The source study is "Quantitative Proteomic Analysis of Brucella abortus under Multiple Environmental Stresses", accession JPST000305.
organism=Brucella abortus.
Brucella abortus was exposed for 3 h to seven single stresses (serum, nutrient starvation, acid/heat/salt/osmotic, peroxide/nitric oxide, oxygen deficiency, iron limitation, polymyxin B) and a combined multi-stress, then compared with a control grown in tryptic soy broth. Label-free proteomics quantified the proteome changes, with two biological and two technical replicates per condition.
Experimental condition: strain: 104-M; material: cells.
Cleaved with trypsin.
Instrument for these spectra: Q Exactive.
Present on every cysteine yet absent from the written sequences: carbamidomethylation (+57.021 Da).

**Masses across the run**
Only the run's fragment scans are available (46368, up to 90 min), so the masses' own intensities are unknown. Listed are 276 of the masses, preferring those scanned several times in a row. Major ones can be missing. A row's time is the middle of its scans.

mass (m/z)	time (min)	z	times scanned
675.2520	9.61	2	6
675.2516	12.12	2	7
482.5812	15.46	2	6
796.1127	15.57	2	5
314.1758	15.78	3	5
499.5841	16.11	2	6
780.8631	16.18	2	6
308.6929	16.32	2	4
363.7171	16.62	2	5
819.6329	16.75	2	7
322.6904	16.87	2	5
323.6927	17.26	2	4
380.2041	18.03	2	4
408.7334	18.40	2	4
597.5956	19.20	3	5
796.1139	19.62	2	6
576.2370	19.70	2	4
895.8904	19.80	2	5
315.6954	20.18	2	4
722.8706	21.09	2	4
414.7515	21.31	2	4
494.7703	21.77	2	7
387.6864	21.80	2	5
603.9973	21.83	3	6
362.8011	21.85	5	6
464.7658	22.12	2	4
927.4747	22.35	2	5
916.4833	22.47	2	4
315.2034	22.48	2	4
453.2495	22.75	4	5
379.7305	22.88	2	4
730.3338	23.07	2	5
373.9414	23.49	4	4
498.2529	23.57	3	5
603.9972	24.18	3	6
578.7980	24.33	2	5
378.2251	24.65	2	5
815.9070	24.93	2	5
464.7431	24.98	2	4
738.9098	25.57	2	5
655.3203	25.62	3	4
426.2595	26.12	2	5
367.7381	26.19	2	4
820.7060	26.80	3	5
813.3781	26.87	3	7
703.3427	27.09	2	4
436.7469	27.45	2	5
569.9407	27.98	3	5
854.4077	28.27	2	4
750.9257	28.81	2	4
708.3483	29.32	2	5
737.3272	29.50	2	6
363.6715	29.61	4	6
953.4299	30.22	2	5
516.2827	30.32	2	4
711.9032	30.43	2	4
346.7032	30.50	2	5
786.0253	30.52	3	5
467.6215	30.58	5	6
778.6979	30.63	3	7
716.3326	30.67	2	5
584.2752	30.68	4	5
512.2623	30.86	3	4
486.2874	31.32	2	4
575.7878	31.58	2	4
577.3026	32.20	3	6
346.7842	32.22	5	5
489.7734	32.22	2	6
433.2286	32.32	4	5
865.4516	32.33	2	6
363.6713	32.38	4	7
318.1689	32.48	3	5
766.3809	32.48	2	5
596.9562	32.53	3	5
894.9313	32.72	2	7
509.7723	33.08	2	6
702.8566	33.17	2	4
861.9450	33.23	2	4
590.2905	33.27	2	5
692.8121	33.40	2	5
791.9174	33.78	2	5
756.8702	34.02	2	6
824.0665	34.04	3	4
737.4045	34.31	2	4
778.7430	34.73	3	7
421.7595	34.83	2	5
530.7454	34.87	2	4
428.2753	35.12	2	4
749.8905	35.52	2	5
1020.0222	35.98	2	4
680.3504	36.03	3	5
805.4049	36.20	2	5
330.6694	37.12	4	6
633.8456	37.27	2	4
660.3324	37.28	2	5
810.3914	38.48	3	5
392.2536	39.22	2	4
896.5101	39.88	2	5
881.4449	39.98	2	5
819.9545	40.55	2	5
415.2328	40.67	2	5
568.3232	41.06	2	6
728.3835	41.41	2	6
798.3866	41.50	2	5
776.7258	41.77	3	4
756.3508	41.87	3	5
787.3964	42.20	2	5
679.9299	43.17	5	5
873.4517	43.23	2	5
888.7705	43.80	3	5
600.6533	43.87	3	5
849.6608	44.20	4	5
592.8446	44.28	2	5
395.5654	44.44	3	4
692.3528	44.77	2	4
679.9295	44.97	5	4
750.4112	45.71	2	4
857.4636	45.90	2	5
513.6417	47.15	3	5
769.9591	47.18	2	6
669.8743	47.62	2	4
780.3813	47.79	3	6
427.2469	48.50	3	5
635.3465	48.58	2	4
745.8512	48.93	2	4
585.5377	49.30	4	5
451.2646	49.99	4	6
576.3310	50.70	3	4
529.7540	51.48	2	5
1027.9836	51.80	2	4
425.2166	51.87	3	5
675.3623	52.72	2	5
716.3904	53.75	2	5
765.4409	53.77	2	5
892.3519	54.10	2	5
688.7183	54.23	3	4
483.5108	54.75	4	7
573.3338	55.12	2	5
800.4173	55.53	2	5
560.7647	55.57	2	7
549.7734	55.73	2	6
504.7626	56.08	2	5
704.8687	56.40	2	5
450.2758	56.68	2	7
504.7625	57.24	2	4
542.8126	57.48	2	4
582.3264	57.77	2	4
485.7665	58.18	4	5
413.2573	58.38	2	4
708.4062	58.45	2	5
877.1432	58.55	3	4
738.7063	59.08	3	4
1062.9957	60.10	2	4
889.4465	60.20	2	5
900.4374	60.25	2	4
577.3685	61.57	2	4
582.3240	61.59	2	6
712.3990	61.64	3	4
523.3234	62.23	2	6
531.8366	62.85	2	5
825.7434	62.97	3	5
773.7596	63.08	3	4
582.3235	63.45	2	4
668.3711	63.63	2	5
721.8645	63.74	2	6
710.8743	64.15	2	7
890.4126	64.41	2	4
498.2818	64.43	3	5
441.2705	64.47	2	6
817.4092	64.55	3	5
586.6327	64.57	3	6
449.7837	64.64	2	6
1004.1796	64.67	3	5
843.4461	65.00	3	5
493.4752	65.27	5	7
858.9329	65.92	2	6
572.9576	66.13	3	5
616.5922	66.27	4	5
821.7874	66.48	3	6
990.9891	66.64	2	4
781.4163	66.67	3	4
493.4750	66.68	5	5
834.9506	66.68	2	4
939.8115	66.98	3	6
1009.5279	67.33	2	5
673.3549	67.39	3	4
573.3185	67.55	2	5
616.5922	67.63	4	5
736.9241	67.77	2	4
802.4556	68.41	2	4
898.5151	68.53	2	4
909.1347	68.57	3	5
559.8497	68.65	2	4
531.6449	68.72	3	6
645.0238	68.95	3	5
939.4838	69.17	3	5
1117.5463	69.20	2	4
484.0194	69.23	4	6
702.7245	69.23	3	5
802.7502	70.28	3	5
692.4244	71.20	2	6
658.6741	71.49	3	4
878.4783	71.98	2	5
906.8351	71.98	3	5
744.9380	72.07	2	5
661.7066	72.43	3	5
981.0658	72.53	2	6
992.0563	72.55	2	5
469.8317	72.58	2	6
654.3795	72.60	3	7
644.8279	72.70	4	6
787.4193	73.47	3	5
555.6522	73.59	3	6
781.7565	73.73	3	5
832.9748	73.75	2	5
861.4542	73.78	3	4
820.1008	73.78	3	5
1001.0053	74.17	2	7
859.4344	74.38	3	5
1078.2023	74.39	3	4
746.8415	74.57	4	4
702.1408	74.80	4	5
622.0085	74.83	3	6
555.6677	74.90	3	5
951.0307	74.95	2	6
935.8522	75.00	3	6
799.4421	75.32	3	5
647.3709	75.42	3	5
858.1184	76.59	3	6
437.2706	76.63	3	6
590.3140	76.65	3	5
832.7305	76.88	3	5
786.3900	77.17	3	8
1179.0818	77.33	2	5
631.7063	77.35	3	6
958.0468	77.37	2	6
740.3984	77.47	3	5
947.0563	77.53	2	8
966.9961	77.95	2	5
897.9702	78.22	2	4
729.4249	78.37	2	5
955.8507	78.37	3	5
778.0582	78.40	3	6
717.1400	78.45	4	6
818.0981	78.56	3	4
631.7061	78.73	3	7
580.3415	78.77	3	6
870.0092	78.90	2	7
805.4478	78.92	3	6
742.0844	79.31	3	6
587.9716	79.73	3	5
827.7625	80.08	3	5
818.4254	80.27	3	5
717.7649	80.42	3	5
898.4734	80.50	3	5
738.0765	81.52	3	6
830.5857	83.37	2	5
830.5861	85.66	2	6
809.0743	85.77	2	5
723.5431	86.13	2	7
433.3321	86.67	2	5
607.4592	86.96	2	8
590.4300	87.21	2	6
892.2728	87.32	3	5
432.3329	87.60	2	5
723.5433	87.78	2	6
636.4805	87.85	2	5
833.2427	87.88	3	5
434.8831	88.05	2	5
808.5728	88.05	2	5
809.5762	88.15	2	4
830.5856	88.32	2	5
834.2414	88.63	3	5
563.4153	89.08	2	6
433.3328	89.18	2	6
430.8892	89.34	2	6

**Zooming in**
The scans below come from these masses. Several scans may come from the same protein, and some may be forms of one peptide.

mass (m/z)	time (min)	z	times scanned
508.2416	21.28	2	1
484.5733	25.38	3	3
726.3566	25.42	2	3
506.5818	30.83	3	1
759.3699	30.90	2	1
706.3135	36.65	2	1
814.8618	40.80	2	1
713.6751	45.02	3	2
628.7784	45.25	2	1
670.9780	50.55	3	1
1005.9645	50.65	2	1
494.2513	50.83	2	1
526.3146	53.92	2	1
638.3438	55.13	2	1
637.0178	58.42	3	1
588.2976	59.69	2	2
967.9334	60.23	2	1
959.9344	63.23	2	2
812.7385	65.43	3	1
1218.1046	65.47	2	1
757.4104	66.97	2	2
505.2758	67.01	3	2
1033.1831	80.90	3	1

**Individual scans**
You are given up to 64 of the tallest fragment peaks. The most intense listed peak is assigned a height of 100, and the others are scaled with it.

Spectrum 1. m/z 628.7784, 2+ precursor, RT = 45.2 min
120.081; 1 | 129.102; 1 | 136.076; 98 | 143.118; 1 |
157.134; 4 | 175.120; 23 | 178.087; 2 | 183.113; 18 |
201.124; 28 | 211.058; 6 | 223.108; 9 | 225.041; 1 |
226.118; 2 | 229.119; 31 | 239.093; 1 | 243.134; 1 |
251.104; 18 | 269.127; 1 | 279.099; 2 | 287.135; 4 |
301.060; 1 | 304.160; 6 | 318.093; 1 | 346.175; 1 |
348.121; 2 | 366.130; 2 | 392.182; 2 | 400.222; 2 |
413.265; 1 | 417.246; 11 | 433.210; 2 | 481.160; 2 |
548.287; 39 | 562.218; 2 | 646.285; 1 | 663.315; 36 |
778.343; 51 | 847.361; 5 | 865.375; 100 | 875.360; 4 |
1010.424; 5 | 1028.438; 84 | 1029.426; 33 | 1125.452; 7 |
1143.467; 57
Best hit: LDYSDDMLER (very strong)
Annotation: 865.375 -> y7, 136.076 -> Y immonium, 1028.438 -> y8, 1143.467 -> y9, 778.343 -> y6, 548.287 -> y4, 663.315 -> y5, 229.119 -> b2, 201.124 -> a2, 175.120 -> y1, 251.104 -> int. YS, 417.246 -> y3, 223.108 -> int. YS-CO, 1125.452 -> y9-H2O, 304.160 -> y2, 1010.424 -> y8-H2O, 847.361 -> y7-H2O, 287.135 -> y2-NH3, 348.121 -> int. DYS-H2O, 400.222 -> y3-NH3, 366.130 -> int. DYS, 279.099 -> int. DY, 392.182 -> b3, 481.160 -> int. DYSD, 318.093 -> int. SDD, 243.134 -> int. LE, 646.285 -> y5-NH3

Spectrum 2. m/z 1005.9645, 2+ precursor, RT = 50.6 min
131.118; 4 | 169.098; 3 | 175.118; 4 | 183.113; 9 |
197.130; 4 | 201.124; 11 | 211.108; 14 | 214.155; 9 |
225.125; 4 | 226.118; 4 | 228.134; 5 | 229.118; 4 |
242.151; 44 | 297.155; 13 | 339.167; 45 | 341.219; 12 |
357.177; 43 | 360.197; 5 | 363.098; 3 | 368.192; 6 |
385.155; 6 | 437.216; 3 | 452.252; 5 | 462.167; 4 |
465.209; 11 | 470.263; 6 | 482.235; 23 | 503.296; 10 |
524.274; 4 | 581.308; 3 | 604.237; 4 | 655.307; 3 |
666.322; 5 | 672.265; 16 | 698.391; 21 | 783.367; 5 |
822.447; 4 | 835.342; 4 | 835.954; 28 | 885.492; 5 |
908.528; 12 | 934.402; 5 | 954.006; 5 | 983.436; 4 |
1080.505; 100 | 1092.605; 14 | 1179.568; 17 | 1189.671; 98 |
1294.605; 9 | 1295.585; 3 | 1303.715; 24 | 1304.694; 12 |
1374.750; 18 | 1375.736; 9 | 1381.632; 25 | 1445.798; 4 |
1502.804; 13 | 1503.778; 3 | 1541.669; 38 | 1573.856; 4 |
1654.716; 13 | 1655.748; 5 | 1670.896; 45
Best hit: EVQICSDVPAEQMDYVK (very strong)
Annotation: 1080.505 -> y9, 339.167 -> b3-H2O, 357.177 -> b3, 1541.669 -> y13, 1381.632 -> y12, 1179.568 -> y10, 672.265 -> int. PAEQMD, 211.108 -> b2-H2O, 1654.716 -> y14, 201.124 -> a2, 1294.605 -> y11, 470.263 -> b4, 452.252 -> b4-H2O, 783.367 -> y6, 229.118 -> b2, 524.274 -> y4, 983.436 -> y8, 462.167 -> int. CSDV, 655.307 -> y5, 363.098 -> int. CSD
Probable co-eluting peptide: LQVPAGAANPSPPIGPALGQR (2+), giving 175.118 -> y1, 242.151 -> b2, 341.219 -> b3, 360.197 -> y3, 698.391 -> y7, 822.447 -> b9, 908.528 -> y9, 1189.671 -> y12, 1303.715 -> y13, 1374.750 -> y14, 1502.804 -> y16, 1670.896 -> y18

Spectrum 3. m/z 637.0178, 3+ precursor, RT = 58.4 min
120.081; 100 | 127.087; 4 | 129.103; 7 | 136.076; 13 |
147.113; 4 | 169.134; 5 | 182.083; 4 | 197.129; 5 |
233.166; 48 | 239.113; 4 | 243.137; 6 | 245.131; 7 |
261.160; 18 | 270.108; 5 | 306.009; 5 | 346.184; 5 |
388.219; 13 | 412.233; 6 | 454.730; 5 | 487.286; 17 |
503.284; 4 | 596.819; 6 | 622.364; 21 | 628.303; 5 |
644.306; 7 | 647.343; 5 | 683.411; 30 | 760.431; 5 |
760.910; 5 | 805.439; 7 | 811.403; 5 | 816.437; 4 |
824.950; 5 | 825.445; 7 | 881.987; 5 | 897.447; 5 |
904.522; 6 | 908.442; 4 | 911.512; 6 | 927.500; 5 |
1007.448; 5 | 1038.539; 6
Best hit: FLELLTHQTGFPLHQK (very strong)
Annotation: 120.081 -> F immonium, 233.166 -> a2, 622.364 -> y5, 261.160 -> b2, 825.445 -> y14(2+) 13C, 129.103 -> y1-H2O, 245.131 -> int. FP, 412.233 -> y3, 1038.539 -> y9-NH3, 596.819 -> y10(2+), 243.137 -> int. LE, 824.950 -> y14(2+), 927.500 -> y8, 647.343 -> y11(2+), 760.431 -> y13(2+), 881.987 -> b15(2+), 503.284 -> b4, 816.437 -> y14-NH3(2+), 147.113 -> y1, 239.113 -> int. TH

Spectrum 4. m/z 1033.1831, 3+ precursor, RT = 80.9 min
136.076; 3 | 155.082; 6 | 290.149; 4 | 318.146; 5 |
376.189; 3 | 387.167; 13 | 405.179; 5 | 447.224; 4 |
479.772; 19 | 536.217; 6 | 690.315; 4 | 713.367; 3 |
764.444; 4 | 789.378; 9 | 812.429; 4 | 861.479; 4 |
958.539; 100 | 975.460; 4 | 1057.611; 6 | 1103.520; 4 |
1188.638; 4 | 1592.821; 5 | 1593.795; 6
Best hit: DFLADQVWQGTMIPGYSMVPPGIANYVK (strong)
Annotation: 958.539 -> y9, 479.772 -> y9(2+), 789.378 -> b7, 155.082 -> int. PG, 1057.611 -> y10, 536.217 -> int. PGYSM, 405.179 -> int. PGYS, 1592.821 -> y15, 318.146 -> int. PGY, 764.444 -> y7, 1188.638 -> y11, 861.479 -> y8, 975.460 -> b8, 1103.520 -> b9, 690.315 -> b6, 447.224 -> b4, 376.189 -> b3, 136.076 -> Y immonium

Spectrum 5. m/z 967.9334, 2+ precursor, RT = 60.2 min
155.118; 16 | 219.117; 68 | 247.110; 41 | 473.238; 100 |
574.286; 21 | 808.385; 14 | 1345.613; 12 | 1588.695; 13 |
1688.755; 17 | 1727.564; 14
Best hit: M(+15.99)VTN(+0.98)GAYMLESFTPNDK (strong)
Annotation: 473.238 -> y4, 219.117 -> a2, 247.110 -> b2, 574.286 -> y5, 1688.755 -> y15, 808.385 -> y7

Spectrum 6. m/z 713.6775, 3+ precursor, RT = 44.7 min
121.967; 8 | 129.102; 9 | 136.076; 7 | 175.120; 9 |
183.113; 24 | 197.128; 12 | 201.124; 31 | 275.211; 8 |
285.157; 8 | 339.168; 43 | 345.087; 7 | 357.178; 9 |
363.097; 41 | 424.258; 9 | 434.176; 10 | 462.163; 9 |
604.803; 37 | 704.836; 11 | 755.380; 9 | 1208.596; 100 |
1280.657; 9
Best hit: EVQICSDVPAEQMDYVKK (weak)
Annotation: 1208.596 -> y10, 339.168 -> b3-H2O, 363.097 -> int. CSD, 604.803 -> y10(2+), 201.124 -> a2, 197.128 -> int. VP, 462.163 -> int. CSDV, 129.102 -> y1-H2O, 755.380 -> y13(2+), 357.178 -> b3, 275.211 -> y2, 345.087 -> int. CSD-H2O, 136.076 -> Y immonium

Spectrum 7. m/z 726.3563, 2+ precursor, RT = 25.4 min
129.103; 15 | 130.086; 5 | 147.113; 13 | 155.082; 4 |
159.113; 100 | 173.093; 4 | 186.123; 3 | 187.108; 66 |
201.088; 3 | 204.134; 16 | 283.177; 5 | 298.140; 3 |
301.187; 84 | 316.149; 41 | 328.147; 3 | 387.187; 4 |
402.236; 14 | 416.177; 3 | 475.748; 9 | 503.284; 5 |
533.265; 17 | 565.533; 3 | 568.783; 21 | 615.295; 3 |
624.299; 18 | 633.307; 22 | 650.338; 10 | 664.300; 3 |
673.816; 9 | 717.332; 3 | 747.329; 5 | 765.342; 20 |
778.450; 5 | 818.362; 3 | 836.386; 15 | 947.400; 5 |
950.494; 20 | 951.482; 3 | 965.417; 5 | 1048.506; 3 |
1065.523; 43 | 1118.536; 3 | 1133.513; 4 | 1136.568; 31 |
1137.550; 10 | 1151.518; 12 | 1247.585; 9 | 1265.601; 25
Best hit: SVEAN(+0.98)GDKFTTPGK (very strong)
Annotation: 159.113 -> a2, 301.187 -> y3, 187.108 -> b2, 1065.523 -> y10, 316.149 -> b3, 1136.568 -> y11, 1265.601 -> y12, 633.307 -> y12(2+), 568.783 -> y11(2+), 950.494 -> y9, 624.299 -> y12-H2O(2+), 533.265 -> y10(2+), 204.134 -> y2, 129.103 -> y1-H2O, 402.236 -> y4, 147.113 -> y1, 1151.518 -> b11, 1247.585 -> y12-H2O, 475.748 -> y9(2+), 778.450 -> y7, 503.284 -> y5, 130.086 -> y1-NH3, 283.177 -> y3-H2O, 387.187 -> b4, 173.093 -> int. EA-CO, 155.082 -> int. PG, 1133.513 -> b11-H2O, 416.177 -> int. N(+0.98)GDK, 1118.536 -> y11-H2O, 186.123 -> y2-H2O, 201.088 -> int. EA, 1048.506 -> y10-NH3, 298.140 -> b3-H2O

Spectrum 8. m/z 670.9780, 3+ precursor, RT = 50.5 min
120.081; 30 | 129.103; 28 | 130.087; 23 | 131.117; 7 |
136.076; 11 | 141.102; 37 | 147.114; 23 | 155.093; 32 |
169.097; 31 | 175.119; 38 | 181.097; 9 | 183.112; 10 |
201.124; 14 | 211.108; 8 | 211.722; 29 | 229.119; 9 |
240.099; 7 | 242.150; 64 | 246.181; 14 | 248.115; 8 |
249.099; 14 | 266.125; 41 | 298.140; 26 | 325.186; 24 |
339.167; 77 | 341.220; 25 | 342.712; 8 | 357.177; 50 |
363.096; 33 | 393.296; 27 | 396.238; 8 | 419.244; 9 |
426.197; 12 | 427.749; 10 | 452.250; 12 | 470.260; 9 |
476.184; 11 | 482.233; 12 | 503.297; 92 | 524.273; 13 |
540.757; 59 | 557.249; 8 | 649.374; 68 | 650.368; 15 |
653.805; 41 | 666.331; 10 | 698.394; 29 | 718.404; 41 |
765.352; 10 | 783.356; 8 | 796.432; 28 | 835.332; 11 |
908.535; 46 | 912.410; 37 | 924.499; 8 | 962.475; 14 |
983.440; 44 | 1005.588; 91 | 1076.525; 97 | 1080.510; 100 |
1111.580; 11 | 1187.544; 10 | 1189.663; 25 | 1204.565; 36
The same neutral mass as scan 2, in a different charge state and at about the same time. The peaks in common include scan 2's b2, b3, b4, y4, y6, y8 and y9.
Best hit: EVQICSDVPAEQMDYVK (very strong)
Annotation: 1080.510 -> y9, 339.167 -> b3-H2O, 540.757 -> y9(2+), 357.177 -> b3, 983.440 -> y8, 912.410 -> y7, 363.096 -> int. CSD, 129.103 -> y1-H2O, 298.140 -> int. PAE, 130.087 -> y1-NH3, 147.114 -> y1, 201.124 -> a2, 246.181 -> y2, 524.273 -> y4, 452.250 -> b4-H2O, 426.197 -> int. PAEQ, 136.076 -> Y immonium, 476.184 -> int. ICSD, 765.352 -> y6-H2O, 470.260 -> b4, 229.119 -> b2, 211.108 -> b2-H2O, 783.356 -> y6
Probable co-eluting peptide: LQVPAGAANPSPPIGPALGQR (3+), giving 175.119 -> y1, 242.150 -> b2, 341.220 -> b3, 698.394 -> y7, 908.535 -> y9, 1005.588 -> y10, 1189.663 -> y12

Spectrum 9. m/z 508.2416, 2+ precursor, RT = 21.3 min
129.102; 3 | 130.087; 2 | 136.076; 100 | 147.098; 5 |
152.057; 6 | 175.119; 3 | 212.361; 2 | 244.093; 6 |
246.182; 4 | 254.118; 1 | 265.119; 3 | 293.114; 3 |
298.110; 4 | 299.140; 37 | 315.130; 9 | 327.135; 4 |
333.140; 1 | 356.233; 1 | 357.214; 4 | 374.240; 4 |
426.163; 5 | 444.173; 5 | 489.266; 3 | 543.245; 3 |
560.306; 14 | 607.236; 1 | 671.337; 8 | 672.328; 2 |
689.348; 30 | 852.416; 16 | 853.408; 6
Best hit: YYEADQVK (very strong)
Annotation: 136.076 -> Y immonium, 299.140 -> a2, 689.348 -> y6, 852.416 -> y7, 560.306 -> y5, 315.130 -> int. ADQ, 671.337 -> y6-H2O, 244.093 -> int. DQ, 444.173 -> int. EADQ, 327.135 -> b2, 357.214 -> y3-NH3, 246.182 -> y2, 374.240 -> y3, 489.266 -> y4, 129.102 -> y1-H2O, 293.114 -> int. YE, 265.119 -> int. YE-CO, 672.328 -> y6-NH3, 130.087 -> y1-NH3, 356.233 -> y3-H2O

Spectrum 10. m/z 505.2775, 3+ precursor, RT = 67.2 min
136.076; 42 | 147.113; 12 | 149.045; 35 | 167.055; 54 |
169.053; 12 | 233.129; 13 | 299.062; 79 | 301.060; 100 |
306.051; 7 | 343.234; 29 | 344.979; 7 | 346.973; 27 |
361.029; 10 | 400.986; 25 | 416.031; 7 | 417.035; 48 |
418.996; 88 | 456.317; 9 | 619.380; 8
Best hit: MAPYLGVYYLPVK (strong)
Annotation: 136.076 -> Y immonium, 343.234 -> y3, 147.113 -> y1, 456.317 -> y4, 619.380 -> y5

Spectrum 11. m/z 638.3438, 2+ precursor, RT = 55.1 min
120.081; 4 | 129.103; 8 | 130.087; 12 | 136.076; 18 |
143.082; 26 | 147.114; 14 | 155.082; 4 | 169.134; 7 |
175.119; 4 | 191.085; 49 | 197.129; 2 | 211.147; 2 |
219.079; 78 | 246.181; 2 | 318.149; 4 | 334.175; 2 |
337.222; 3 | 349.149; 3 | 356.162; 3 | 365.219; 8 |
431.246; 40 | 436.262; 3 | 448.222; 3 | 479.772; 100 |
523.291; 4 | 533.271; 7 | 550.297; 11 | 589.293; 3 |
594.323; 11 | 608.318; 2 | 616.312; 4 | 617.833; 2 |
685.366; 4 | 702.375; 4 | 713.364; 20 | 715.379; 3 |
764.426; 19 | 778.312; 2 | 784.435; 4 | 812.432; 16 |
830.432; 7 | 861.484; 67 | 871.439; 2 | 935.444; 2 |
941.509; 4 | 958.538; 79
Relative to scan 4, this peptide measures about 1821.85 Da lighter. The peaks in common include scan 4's y8, y9 and y9(2+).
Best hit: SMVPPGIANYVK (very strong)
Annotation: 479.772 -> y9(2+), 958.538 -> y9, 219.079 -> b2, 861.484 -> y8, 191.085 -> a2, 431.246 -> y8(2+), 764.426 -> y7, 136.076 -> Y immonium, 147.114 -> y1, 130.087 -> y1-NH3, 594.323 -> y5, 550.297 -> int. PPGIAN, 129.103 -> y1-H2O, 365.219 -> int. PPGI, 169.134 -> int. VP-CO, 318.149 -> b3, 616.312 -> int. PGIANY, 523.291 -> y4, 941.509 -> y9-NH3, 155.082 -> int. PG, 448.222 -> int. ANYV, 349.149 -> int. ANY, 197.129 -> int. VP, 246.181 -> y2

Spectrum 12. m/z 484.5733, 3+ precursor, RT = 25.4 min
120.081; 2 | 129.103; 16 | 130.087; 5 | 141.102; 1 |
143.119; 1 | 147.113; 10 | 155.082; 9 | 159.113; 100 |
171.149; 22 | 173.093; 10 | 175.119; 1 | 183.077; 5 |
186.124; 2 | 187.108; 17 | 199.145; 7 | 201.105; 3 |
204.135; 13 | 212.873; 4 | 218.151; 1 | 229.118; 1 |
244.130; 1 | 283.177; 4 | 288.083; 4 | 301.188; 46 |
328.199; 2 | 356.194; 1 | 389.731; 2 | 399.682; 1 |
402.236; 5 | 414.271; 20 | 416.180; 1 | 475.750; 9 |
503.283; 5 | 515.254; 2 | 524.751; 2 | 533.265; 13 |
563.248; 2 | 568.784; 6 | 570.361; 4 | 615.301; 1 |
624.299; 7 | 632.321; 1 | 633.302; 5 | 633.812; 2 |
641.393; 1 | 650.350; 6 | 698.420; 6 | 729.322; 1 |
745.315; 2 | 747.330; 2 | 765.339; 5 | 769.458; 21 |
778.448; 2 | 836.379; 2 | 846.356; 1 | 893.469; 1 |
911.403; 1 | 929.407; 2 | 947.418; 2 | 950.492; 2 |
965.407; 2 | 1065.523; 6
Same neutral mass as scan 7, in a different charge state and at about the same time. Shared peaks include scan 7's y5, y7, y9, y9(2+), y10, y10(2+), y11(2+) and y12(2+).
Best hit: SVEAN(+0.98)GDKFTTPGK (very strong)
Annotation: 159.113 -> a2, 301.188 -> y3, 187.108 -> b2, 129.103 -> y1-H2O, 533.265 -> y10(2+), 204.135 -> y2, 147.113 -> y1, 475.750 -> y9(2+), 155.082 -> int. PG, 624.299 -> y12-H2O(2+), 650.350 -> y6, 1065.523 -> y10, 568.784 -> y11(2+), 130.087 -> y1-NH3, 402.236 -> y4, 633.302 -> y12(2+), 503.283 -> y5, 283.177 -> y3-H2O, 288.083 -> int. N(+0.98)GD, 950.492 -> y9, 778.448 -> y7, 120.081 -> F immonium, 524.751 -> y10-NH3(2+), 186.124 -> y2-H2O, 389.731 -> y7(2+), 893.469 -> y8, 229.118 -> int. VE, 416.180 -> int. N(+0.98)GDK, 244.130 -> int. DK

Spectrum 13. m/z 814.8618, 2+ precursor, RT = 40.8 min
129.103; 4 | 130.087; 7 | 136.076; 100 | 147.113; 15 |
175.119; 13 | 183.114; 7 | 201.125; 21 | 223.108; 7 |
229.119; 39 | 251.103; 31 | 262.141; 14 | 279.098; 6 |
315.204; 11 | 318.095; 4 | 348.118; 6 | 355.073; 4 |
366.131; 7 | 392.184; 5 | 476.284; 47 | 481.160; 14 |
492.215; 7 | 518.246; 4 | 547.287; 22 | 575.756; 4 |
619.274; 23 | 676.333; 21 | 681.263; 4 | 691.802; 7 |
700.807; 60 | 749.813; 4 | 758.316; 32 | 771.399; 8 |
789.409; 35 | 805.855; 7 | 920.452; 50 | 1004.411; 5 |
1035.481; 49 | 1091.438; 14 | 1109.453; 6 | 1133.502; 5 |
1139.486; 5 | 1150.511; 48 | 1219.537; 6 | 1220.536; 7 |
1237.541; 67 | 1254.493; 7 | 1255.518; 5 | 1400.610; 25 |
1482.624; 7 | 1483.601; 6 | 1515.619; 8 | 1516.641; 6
Compared with scan 1, the neutral mass is about 372.17 Da heavier. The peaks in common include that scan's b2 and b3. Shifted by that mass: that scan's y1 to 547.287 (y4 here), y2 to 676.333 (y5 here), y3 to 789.409 (y6 here), y4 to 920.452 (y7 here), y5 to 1035.481 (y8 here).
Best hit: LDYSDDMLEREDK (very strong)
Annotation: 136.076 -> Y immonium, 1237.541 -> y10, 700.807 -> y11(2+), 920.452 -> y7, 1035.481 -> y8, 1150.511 -> y9, 229.119 -> b2, 789.409 -> y6, 758.316 -> y12(2+), 251.103 -> int. YS, 1400.610 -> y11, 619.274 -> y10(2+), 547.287 -> y4, 201.125 -> a2, 676.333 -> y5, 147.113 -> y1, 262.141 -> y2, 481.160 -> int. DYSD, 1515.619 -> y12, 771.399 -> y6-H2O, 1482.624 -> b12, 691.802 -> y11-H2O(2+), 1220.536 -> b10-H2O, 223.108 -> int. YS-CO, 805.855 -> prec-H2O(2+), 130.087 -> y1-NH3, 366.131 -> int. DYS, 1219.537 -> y10-H2O, 279.098 -> int. DY, 348.118 -> int. DYS-H2O, 392.184 -> b3, 518.246 -> y8(2+), 129.103 -> y1-H2O, 749.813 -> y12-NH3(2+), 575.756 -> y9(2+), 318.095 -> int. SDD

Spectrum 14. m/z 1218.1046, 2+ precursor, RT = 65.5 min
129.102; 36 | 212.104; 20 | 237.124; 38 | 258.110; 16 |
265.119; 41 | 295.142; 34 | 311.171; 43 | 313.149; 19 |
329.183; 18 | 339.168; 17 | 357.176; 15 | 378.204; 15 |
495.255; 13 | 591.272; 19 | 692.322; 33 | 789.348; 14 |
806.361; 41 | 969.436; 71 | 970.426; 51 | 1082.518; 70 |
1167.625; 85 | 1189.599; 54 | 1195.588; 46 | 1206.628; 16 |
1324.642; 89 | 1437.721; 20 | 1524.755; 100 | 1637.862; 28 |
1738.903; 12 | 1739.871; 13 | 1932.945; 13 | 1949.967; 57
Best hit: EAGVEPNTLSIELLYNTSENNK (very strong)
Annotation: 1524.755 -> y13, 1324.642 -> y11, 969.436 -> y8, 1082.518 -> y9, 1949.967 -> y17, 1195.588 -> y10, 806.361 -> y7, 129.102 -> y1-H2O, 295.142 -> int. PNT-H2O, 692.322 -> y6, 1637.862 -> y14, 1437.721 -> y12, 212.104 -> int. PN, 591.272 -> y5, 313.149 -> int. PNT, 329.183 -> a4, 339.168 -> b4-H2O, 258.110 -> b3, 357.176 -> b4, 789.348 -> y7-NH3, 1932.945 -> y17-NH3, 1738.903 -> y15

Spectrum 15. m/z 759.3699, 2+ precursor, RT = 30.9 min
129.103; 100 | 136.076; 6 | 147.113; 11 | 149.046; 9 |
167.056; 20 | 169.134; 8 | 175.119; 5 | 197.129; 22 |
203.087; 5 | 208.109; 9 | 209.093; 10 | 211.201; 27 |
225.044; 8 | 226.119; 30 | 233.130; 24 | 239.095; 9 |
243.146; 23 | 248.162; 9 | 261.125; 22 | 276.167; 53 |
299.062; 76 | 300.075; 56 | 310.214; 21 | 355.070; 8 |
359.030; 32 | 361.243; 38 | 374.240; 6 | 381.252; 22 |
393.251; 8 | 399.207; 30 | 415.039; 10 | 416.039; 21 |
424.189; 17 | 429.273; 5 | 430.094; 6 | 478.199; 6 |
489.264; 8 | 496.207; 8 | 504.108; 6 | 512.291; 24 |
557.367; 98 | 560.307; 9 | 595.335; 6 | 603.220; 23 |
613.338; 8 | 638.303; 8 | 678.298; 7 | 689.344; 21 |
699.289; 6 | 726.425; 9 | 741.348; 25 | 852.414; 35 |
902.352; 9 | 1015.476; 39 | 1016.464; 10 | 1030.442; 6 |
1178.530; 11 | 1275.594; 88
Compared with scan 9, the neutral mass is about 502.26 Da heavier. Shared peaks include that scan's y3, y4, y5, y6 and y7.
Best hit: KNPYYYEADQVK (very strong)
Annotation: 129.103 -> y1-H2O, 1275.594 -> y10, 1015.476 -> y8, 852.414 -> y7, 226.119 -> b2-NH3, 243.146 -> b2, 689.344 -> y6, 424.189 -> int. PYY, 147.113 -> y1, 1178.530 -> y9, 560.307 -> y5, 638.303 -> y10(2+), 489.264 -> y4, 374.240 -> y3, 136.076 -> Y immonium

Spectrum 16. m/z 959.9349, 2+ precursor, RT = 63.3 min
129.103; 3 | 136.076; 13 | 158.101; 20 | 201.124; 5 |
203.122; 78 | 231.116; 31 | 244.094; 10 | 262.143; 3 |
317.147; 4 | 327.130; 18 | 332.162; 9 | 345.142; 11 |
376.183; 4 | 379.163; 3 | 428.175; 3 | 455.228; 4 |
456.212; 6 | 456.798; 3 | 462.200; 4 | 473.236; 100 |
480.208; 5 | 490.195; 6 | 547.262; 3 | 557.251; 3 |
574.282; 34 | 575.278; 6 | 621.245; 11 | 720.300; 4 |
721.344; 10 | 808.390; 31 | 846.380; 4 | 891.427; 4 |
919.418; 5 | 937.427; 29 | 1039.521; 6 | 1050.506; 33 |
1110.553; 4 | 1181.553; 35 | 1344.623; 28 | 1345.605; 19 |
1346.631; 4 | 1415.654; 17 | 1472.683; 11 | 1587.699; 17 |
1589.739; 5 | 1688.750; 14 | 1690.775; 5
Relative to scan 5, the neutral mass is about 16.00 Da lighter. Recurring here: that scan's y4, y5, y7 and y15. Moved by the same mass: that scan's b2 to 231.116.
Best hit: MVTN(+0.98)GAYMLESFTPNDK (very strong)
Annotation: 473.236 -> y4, 203.122 -> a2, 1181.553 -> y10, 574.282 -> y5, 1050.506 -> y9, 808.390 -> y7, 231.116 -> b2, 937.427 -> y8, 1344.623 -> y11, 1345.605 -> b12, 327.130 -> int. PND, 1415.654 -> y12, 1587.699 -> y14, 1688.750 -> y15, 136.076 -> Y immonium, 345.142 -> int. TN(+0.98)GA, 1472.683 -> y13, 721.344 -> y6, 244.094 -> int. N(+0.98)GA, 332.162 -> b3, 456.212 -> y4-NH3, 919.418 -> y8-H2O, 201.124 -> int. VT, 455.228 -> y4-H2O, 376.183 -> y3, 720.300 -> b7-H2O, 262.143 -> y2, 557.251 -> y5-NH3, 428.175 -> int. TPND, 129.103 -> y1-H2O

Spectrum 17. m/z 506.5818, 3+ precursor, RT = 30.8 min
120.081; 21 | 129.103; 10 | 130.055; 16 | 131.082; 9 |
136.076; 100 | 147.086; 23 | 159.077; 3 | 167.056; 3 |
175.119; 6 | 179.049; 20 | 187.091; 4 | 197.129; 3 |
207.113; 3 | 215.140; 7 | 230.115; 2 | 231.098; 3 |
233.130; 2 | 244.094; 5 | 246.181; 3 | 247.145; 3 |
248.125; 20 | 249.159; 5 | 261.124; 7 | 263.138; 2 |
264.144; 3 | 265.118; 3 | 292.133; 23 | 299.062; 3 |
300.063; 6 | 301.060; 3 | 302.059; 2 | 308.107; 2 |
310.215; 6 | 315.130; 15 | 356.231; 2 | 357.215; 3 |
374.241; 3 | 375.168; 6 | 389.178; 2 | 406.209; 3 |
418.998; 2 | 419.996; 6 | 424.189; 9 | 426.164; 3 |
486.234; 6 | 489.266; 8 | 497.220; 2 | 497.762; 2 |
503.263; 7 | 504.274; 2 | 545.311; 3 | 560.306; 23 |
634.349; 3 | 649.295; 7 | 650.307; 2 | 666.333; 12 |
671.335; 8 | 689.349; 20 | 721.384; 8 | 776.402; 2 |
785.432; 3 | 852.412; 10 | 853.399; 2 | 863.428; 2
Same neutral mass as scan 15, in a different charge state and at about the same time. The peaks in common include that scan's y3, y4, y5, y6 and y7.
Best hit: KNPYYYEADQVK (very strong)
Annotation: 136.076 -> Y immonium, 560.306 -> y5, 689.349 -> y6, 315.130 -> int. ADQ, 666.333 -> b5, 129.103 -> y1-H2O, 852.412 -> y7, 424.189 -> int. PYY, 671.335 -> y6-H2O, 489.266 -> y4, 503.263 -> b4, 649.295 -> b5-NH3, 261.124 -> int. PY, 486.234 -> b4-NH3, 375.168 -> int. NPY, 244.094 -> int. DQ, 246.181 -> y2, 357.215 -> y3-NH3, 374.241 -> y3, 233.130 -> int. PY-CO, 356.231 -> y3-H2O

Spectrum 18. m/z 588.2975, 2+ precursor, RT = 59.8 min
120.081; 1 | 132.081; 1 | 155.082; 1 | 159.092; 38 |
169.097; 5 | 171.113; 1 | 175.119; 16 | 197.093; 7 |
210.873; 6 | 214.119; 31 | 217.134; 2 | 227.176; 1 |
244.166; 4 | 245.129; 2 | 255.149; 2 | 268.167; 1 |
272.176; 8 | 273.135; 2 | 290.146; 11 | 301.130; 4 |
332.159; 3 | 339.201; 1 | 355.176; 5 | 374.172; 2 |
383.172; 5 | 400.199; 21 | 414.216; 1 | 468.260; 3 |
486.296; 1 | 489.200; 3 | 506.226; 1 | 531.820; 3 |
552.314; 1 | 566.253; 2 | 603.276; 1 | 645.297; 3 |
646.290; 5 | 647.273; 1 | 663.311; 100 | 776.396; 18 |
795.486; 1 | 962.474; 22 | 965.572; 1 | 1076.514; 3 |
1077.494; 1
Best hit: VNWIPFEDR (very strong)
Annotation: 663.311 -> y5, 159.092 -> W immonium, 214.119 -> b2, 962.474 -> y7, 400.199 -> b3, 776.396 -> y6, 175.119 -> y1, 290.146 -> y2, 197.093 -> b2-NH3, 383.172 -> b3-NH3, 646.290 -> y5-NH3, 301.130 -> int. NW, 332.159 -> y5(2+), 489.200 -> int. PFED, 645.297 -> y5-H2O, 1076.514 -> y8, 217.134 -> int. PF-CO, 273.135 -> int. NW-CO, 245.129 -> int. PF, 374.172 -> int. PFE, 566.253 -> y4, 414.216 -> int. NWI, 120.081 -> F immonium

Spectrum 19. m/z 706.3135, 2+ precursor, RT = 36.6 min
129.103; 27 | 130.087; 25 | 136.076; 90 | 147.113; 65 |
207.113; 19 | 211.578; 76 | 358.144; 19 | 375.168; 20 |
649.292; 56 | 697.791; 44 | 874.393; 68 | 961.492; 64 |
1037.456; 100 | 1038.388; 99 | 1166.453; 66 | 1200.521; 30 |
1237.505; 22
Best hit: NPYYYEADQVK plus a sodium ion in place of a proton (+21.982 Da), site not determined (strong)
Annotation: 1037.456 -> y8, 1038.388 -> b8, 136.076 -> Y immonium, 874.393 -> y7, 1166.453 -> b9, 147.113 -> y1, 649.292 -> y10(2+), 697.791 -> prec-NH3(2+), 1200.521 -> y9, 129.103 -> y1-H2O, 130.087 -> y1-NH3, 375.168 -> b3, 358.144 -> b3-NH3

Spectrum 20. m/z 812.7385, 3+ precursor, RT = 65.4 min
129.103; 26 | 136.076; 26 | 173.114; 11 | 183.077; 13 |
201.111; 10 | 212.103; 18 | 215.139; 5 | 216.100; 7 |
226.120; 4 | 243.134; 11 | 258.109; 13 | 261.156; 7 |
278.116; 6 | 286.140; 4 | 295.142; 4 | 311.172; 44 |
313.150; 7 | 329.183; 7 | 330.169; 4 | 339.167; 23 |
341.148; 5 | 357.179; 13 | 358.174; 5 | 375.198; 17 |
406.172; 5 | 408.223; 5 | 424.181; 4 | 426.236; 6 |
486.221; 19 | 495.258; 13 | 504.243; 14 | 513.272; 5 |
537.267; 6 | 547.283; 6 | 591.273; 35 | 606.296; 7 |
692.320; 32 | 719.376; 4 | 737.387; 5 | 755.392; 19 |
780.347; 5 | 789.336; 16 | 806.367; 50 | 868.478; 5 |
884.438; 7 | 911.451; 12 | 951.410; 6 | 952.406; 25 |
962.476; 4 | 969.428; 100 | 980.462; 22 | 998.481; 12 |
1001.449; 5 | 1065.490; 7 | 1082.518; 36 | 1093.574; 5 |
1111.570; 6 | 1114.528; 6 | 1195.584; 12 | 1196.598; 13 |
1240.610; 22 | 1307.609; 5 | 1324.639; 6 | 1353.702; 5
Best hit: EAGVEPNTLSIELLYNTSENNK picked at isotope +1 (very strong)
Annotation: 969.428 -> y8, 806.367 -> y7, 1082.518 -> y9, 591.273 -> y5, 692.320 -> y6, 129.103 -> y1-H2O, 136.076 -> Y immonium, 952.406 -> y8-NH3, 339.167 -> b4-H2O, 980.462 -> b10-H2O, 1240.610 -> b12, 486.221 -> b5, 212.103 -> int. PN, 375.198 -> y3, 789.336 -> y7-NH3, 504.243 -> y4, 1196.598 -> y10 13C, 357.179 -> b4, 183.077 -> b2-H2O, 258.109 -> b3, 1195.584 -> y10, 911.451 -> b9, 998.481 -> b10, 243.134 -> int. IE, 329.183 -> a4, 313.150 -> int. PNT, 1065.490 -> y9-NH3, 261.156 -> y2, 216.100 -> int. NT, 1111.570 -> b11, 1324.639 -> y11, 426.236 -> int. PNTL, 951.410 -> y8-H2O, 278.116 -> int. YN, 1353.702 -> b13, 358.174 -> y3-NH3, 215.139 -> int. TL, 780.347 -> b8-H2O, 341.148 -> int. EPN, 513.272 -> int. PNTLS, 1307.609 -> y11-NH3, 286.140 -> int. GVE, 295.142 -> int. PNT-H2O, 330.169 -> int. SIE, 719.376 -> y12(2+)

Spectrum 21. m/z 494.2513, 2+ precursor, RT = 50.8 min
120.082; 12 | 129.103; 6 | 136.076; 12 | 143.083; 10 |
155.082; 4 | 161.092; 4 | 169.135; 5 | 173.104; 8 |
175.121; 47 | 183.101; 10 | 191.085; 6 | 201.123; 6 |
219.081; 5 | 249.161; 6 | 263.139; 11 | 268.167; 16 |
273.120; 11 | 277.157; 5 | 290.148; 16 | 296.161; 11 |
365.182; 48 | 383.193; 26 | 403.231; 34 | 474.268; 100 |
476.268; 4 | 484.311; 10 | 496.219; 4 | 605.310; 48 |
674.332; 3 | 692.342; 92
Best hit: (-17.03)-QAISMAIDR (very strong)
Annotation: 474.268 -> y4, 692.342 -> y6, 365.182 -> b4-H2O, 605.310 -> y5, 175.121 -> y1, 403.231 -> y3, 383.193 -> b4, 290.148 -> y2, 268.167 -> a3, 273.120 -> y2-NH3, 296.161 -> b3, 191.085 -> int. SM-CO, 201.123 -> int. IS, 219.081 -> int. SM, 155.082 -> a2, 496.219 -> b5-H2O, 674.332 -> y6-H2O

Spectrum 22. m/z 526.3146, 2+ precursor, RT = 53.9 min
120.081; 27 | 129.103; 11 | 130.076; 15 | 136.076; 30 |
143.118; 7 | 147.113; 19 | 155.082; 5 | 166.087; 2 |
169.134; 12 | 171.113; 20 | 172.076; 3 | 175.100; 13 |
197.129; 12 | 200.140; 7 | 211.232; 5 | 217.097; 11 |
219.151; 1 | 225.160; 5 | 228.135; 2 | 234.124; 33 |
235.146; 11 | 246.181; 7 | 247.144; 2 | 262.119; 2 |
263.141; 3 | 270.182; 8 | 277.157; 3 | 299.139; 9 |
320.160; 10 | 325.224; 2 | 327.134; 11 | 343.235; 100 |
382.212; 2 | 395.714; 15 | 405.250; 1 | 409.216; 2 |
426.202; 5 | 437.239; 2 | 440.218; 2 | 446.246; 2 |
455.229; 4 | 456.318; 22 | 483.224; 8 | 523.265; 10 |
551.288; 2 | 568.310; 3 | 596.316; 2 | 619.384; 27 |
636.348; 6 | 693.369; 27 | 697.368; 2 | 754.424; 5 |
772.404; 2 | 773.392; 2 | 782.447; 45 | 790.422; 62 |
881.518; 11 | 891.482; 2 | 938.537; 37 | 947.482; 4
Compared with scan 10, this peptide measures about 462.20 Da lighter. The peaks in common include that scan's y1, y3, y4 and y5.
Best hit: LGVYYLPVK (very strong)
Annotation: 343.235 -> y3, 782.447 -> y6, 938.537 -> y8, 136.076 -> Y immonium, 619.384 -> y5, 456.318 -> y4, 171.113 -> b2, 147.113 -> y1, 169.134 -> int. PV-CO, 197.129 -> int. PV, 327.134 -> int. YY, 235.146 -> int. VY-CO, 129.103 -> y1-H2O, 881.518 -> y7, 320.160 -> int. GVY, 299.139 -> int. YY-CO, 270.182 -> b3, 483.224 -> int. GVYY, 143.118 -> a2, 246.181 -> y2, 426.202 -> int. VYY, 263.141 -> int. VY, 277.157 -> int. YL, 325.224 -> y3-H2O, 440.218 -> int. YYL

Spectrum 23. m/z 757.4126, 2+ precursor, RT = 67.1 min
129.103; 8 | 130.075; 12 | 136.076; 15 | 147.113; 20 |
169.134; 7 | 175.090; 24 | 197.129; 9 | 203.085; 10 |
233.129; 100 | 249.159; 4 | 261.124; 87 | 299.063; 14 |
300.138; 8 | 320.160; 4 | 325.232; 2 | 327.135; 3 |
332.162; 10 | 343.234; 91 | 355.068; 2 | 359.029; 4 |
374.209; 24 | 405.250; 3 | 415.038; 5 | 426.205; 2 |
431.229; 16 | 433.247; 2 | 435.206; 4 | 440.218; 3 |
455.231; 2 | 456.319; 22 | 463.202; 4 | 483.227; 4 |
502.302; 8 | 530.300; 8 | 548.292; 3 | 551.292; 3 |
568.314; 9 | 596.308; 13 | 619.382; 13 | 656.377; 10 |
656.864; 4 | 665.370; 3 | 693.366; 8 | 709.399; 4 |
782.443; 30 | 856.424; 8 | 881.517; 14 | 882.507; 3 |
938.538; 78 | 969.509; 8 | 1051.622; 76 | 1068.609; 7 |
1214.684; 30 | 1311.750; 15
The same neutral mass as scan 10, in a different charge state and at about the same time. The peaks in common include that scan's y1, y3, y4 and y5.
Best hit: MAPYLGVYYLPVK (very strong)
Annotation: 233.129 -> int. PY-CO, 343.234 -> y3, 261.124 -> int. PY, 938.538 -> y8, 1051.622 -> y9, 782.443 -> y6, 1214.684 -> y10, 374.209 -> int. PYL, 175.090 -> a2, 456.319 -> y4, 147.113 -> y1, 431.229 -> int. PYLG, 136.076 -> Y immonium, 1311.750 -> y11, 881.517 -> y7, 619.382 -> y5, 332.162 -> int. APY, 656.377 -> y11(2+), 203.085 -> b2, 197.129 -> int. PV, 300.138 -> b3, 693.366 -> int. PYLGVY, 530.300 -> int. PYLGV, 129.103 -> y1-H2O, 169.134 -> int. PV-CO, 463.202 -> b4, 483.227 -> int. GVYY, 320.160 -> int. GVY, 435.206 -> a4, 327.135 -> int. YY, 440.218 -> int. YYL, 433.247 -> int. YLGV, 426.205 -> int. VYY

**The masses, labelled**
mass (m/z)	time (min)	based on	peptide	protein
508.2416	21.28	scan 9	YYEADQVK	Oligopeptide ABC transporter, periplasmic oligopeptide-binding protein (Q577U3)
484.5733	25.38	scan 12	SVEAN(+0.98)GDKFTTPGK	Oligopeptide ABC transporter, periplasmic oligopeptide-binding protein (Q577U3)
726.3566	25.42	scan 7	SVEAN(+0.98)GDKFTTPGK	Oligopeptide ABC transporter, periplasmic oligopeptide-binding protein (Q577U3)
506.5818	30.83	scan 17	KNPYYYEADQVK	Oligopeptide ABC transporter, periplasmic oligopeptide-binding protein (Q577U3)
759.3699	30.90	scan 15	KNPYYYEADQVK	Oligopeptide ABC transporter, periplasmic oligopeptide-binding protein (Q577U3)
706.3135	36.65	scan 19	NPYYYEADQVK with a sodium ion in place of a proton (+21.982 Da); the site is not settled	Oligopeptide ABC transporter, periplasmic oligopeptide-binding protein (Q577U3)
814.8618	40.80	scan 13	LDYSDDMLEREDK	Oligopeptide ABC transporter, periplasmic oligopeptide-binding protein (Q577U3)
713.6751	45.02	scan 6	EVQICSDVPAEQMDYVKK (uncertain)	Oligopeptide ABC transporter, periplasmic oligopeptide-binding protein (Q577U3), if the peptide is right
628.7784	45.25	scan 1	LDYSDDMLER	Oligopeptide ABC transporter, periplasmic oligopeptide-binding protein (Q577U3)
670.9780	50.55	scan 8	EVQICSDVPAEQMDYVK	Oligopeptide ABC transporter, periplasmic oligopeptide-binding protein (Q577U3)
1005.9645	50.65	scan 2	EVQICSDVPAEQMDYVK	Oligopeptide ABC transporter, periplasmic oligopeptide-binding protein (Q577U3)
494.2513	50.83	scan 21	(-17.03)-QAISMAIDR	Oligopeptide ABC transporter, periplasmic oligopeptide-binding protein (Q577U3)
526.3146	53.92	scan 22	LGVYYLPVK	Oligopeptide ABC transporter, periplasmic oligopeptide-binding protein (Q577U3)
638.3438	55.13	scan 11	SMVPPGIANYVK	Oligopeptide ABC transporter, periplasmic oligopeptide-binding protein (Q577U3)
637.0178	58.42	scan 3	FLELLTHQTGFPLHQK	Oligopeptide ABC transporter, periplasmic oligopeptide-binding protein (Q577U3)
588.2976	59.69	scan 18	VNWIPFEDR	Oligopeptide ABC transporter, periplasmic oligopeptide-binding protein (Q577U3)
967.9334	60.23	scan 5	M(+15.99)VTN(+0.98)GAYMLESFTPNDK	Oligopeptide ABC transporter, periplasmic oligopeptide-binding protein (Q577U3)
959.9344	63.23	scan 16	MVTN(+0.98)GAYMLESFTPNDK	Oligopeptide ABC transporter, periplasmic oligopeptide-binding protein (Q577U3)
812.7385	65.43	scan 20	EAGVEPNTLSIELLYNTSENNK picked at isotope +1	Oligopeptide ABC transporter, periplasmic oligopeptide-binding protein (Q577U3)
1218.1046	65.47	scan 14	EAGVEPNTLSIELLYNTSENNK	Oligopeptide ABC transporter, periplasmic oligopeptide-binding protein (Q577U3)
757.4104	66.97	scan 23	MAPYLGVYYLPVK	Oligopeptide ABC transporter, periplasmic oligopeptide-binding protein (Q577U3)
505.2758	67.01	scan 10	MAPYLGVYYLPVK	Oligopeptide ABC transporter, periplasmic oligopeptide-binding protein (Q577U3)
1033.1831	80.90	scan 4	DFLADQVWQGTMIPGYSMVPPGIANYVK	Oligopeptide ABC transporter, periplasmic oligopeptide-binding protein (Q577U3)

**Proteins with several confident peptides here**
- Scans 1, 2, 3, 4, 5, 7, 8, 9, 10, 11, 12, 13, 14, 15, 16, 17, 18, 19, 20, 21, 22 and 23: 16 peptides of Oligopeptide ABC transporter, periplasmic oligopeptide-binding protein (BruAb2_0684, Q577U3). These scans cover residues 164-210, 215-226, 230-238, 249-265, 274-286, 301-337, 342-354 and 361-382 of its 525 residues. Scan 6 may belong here too.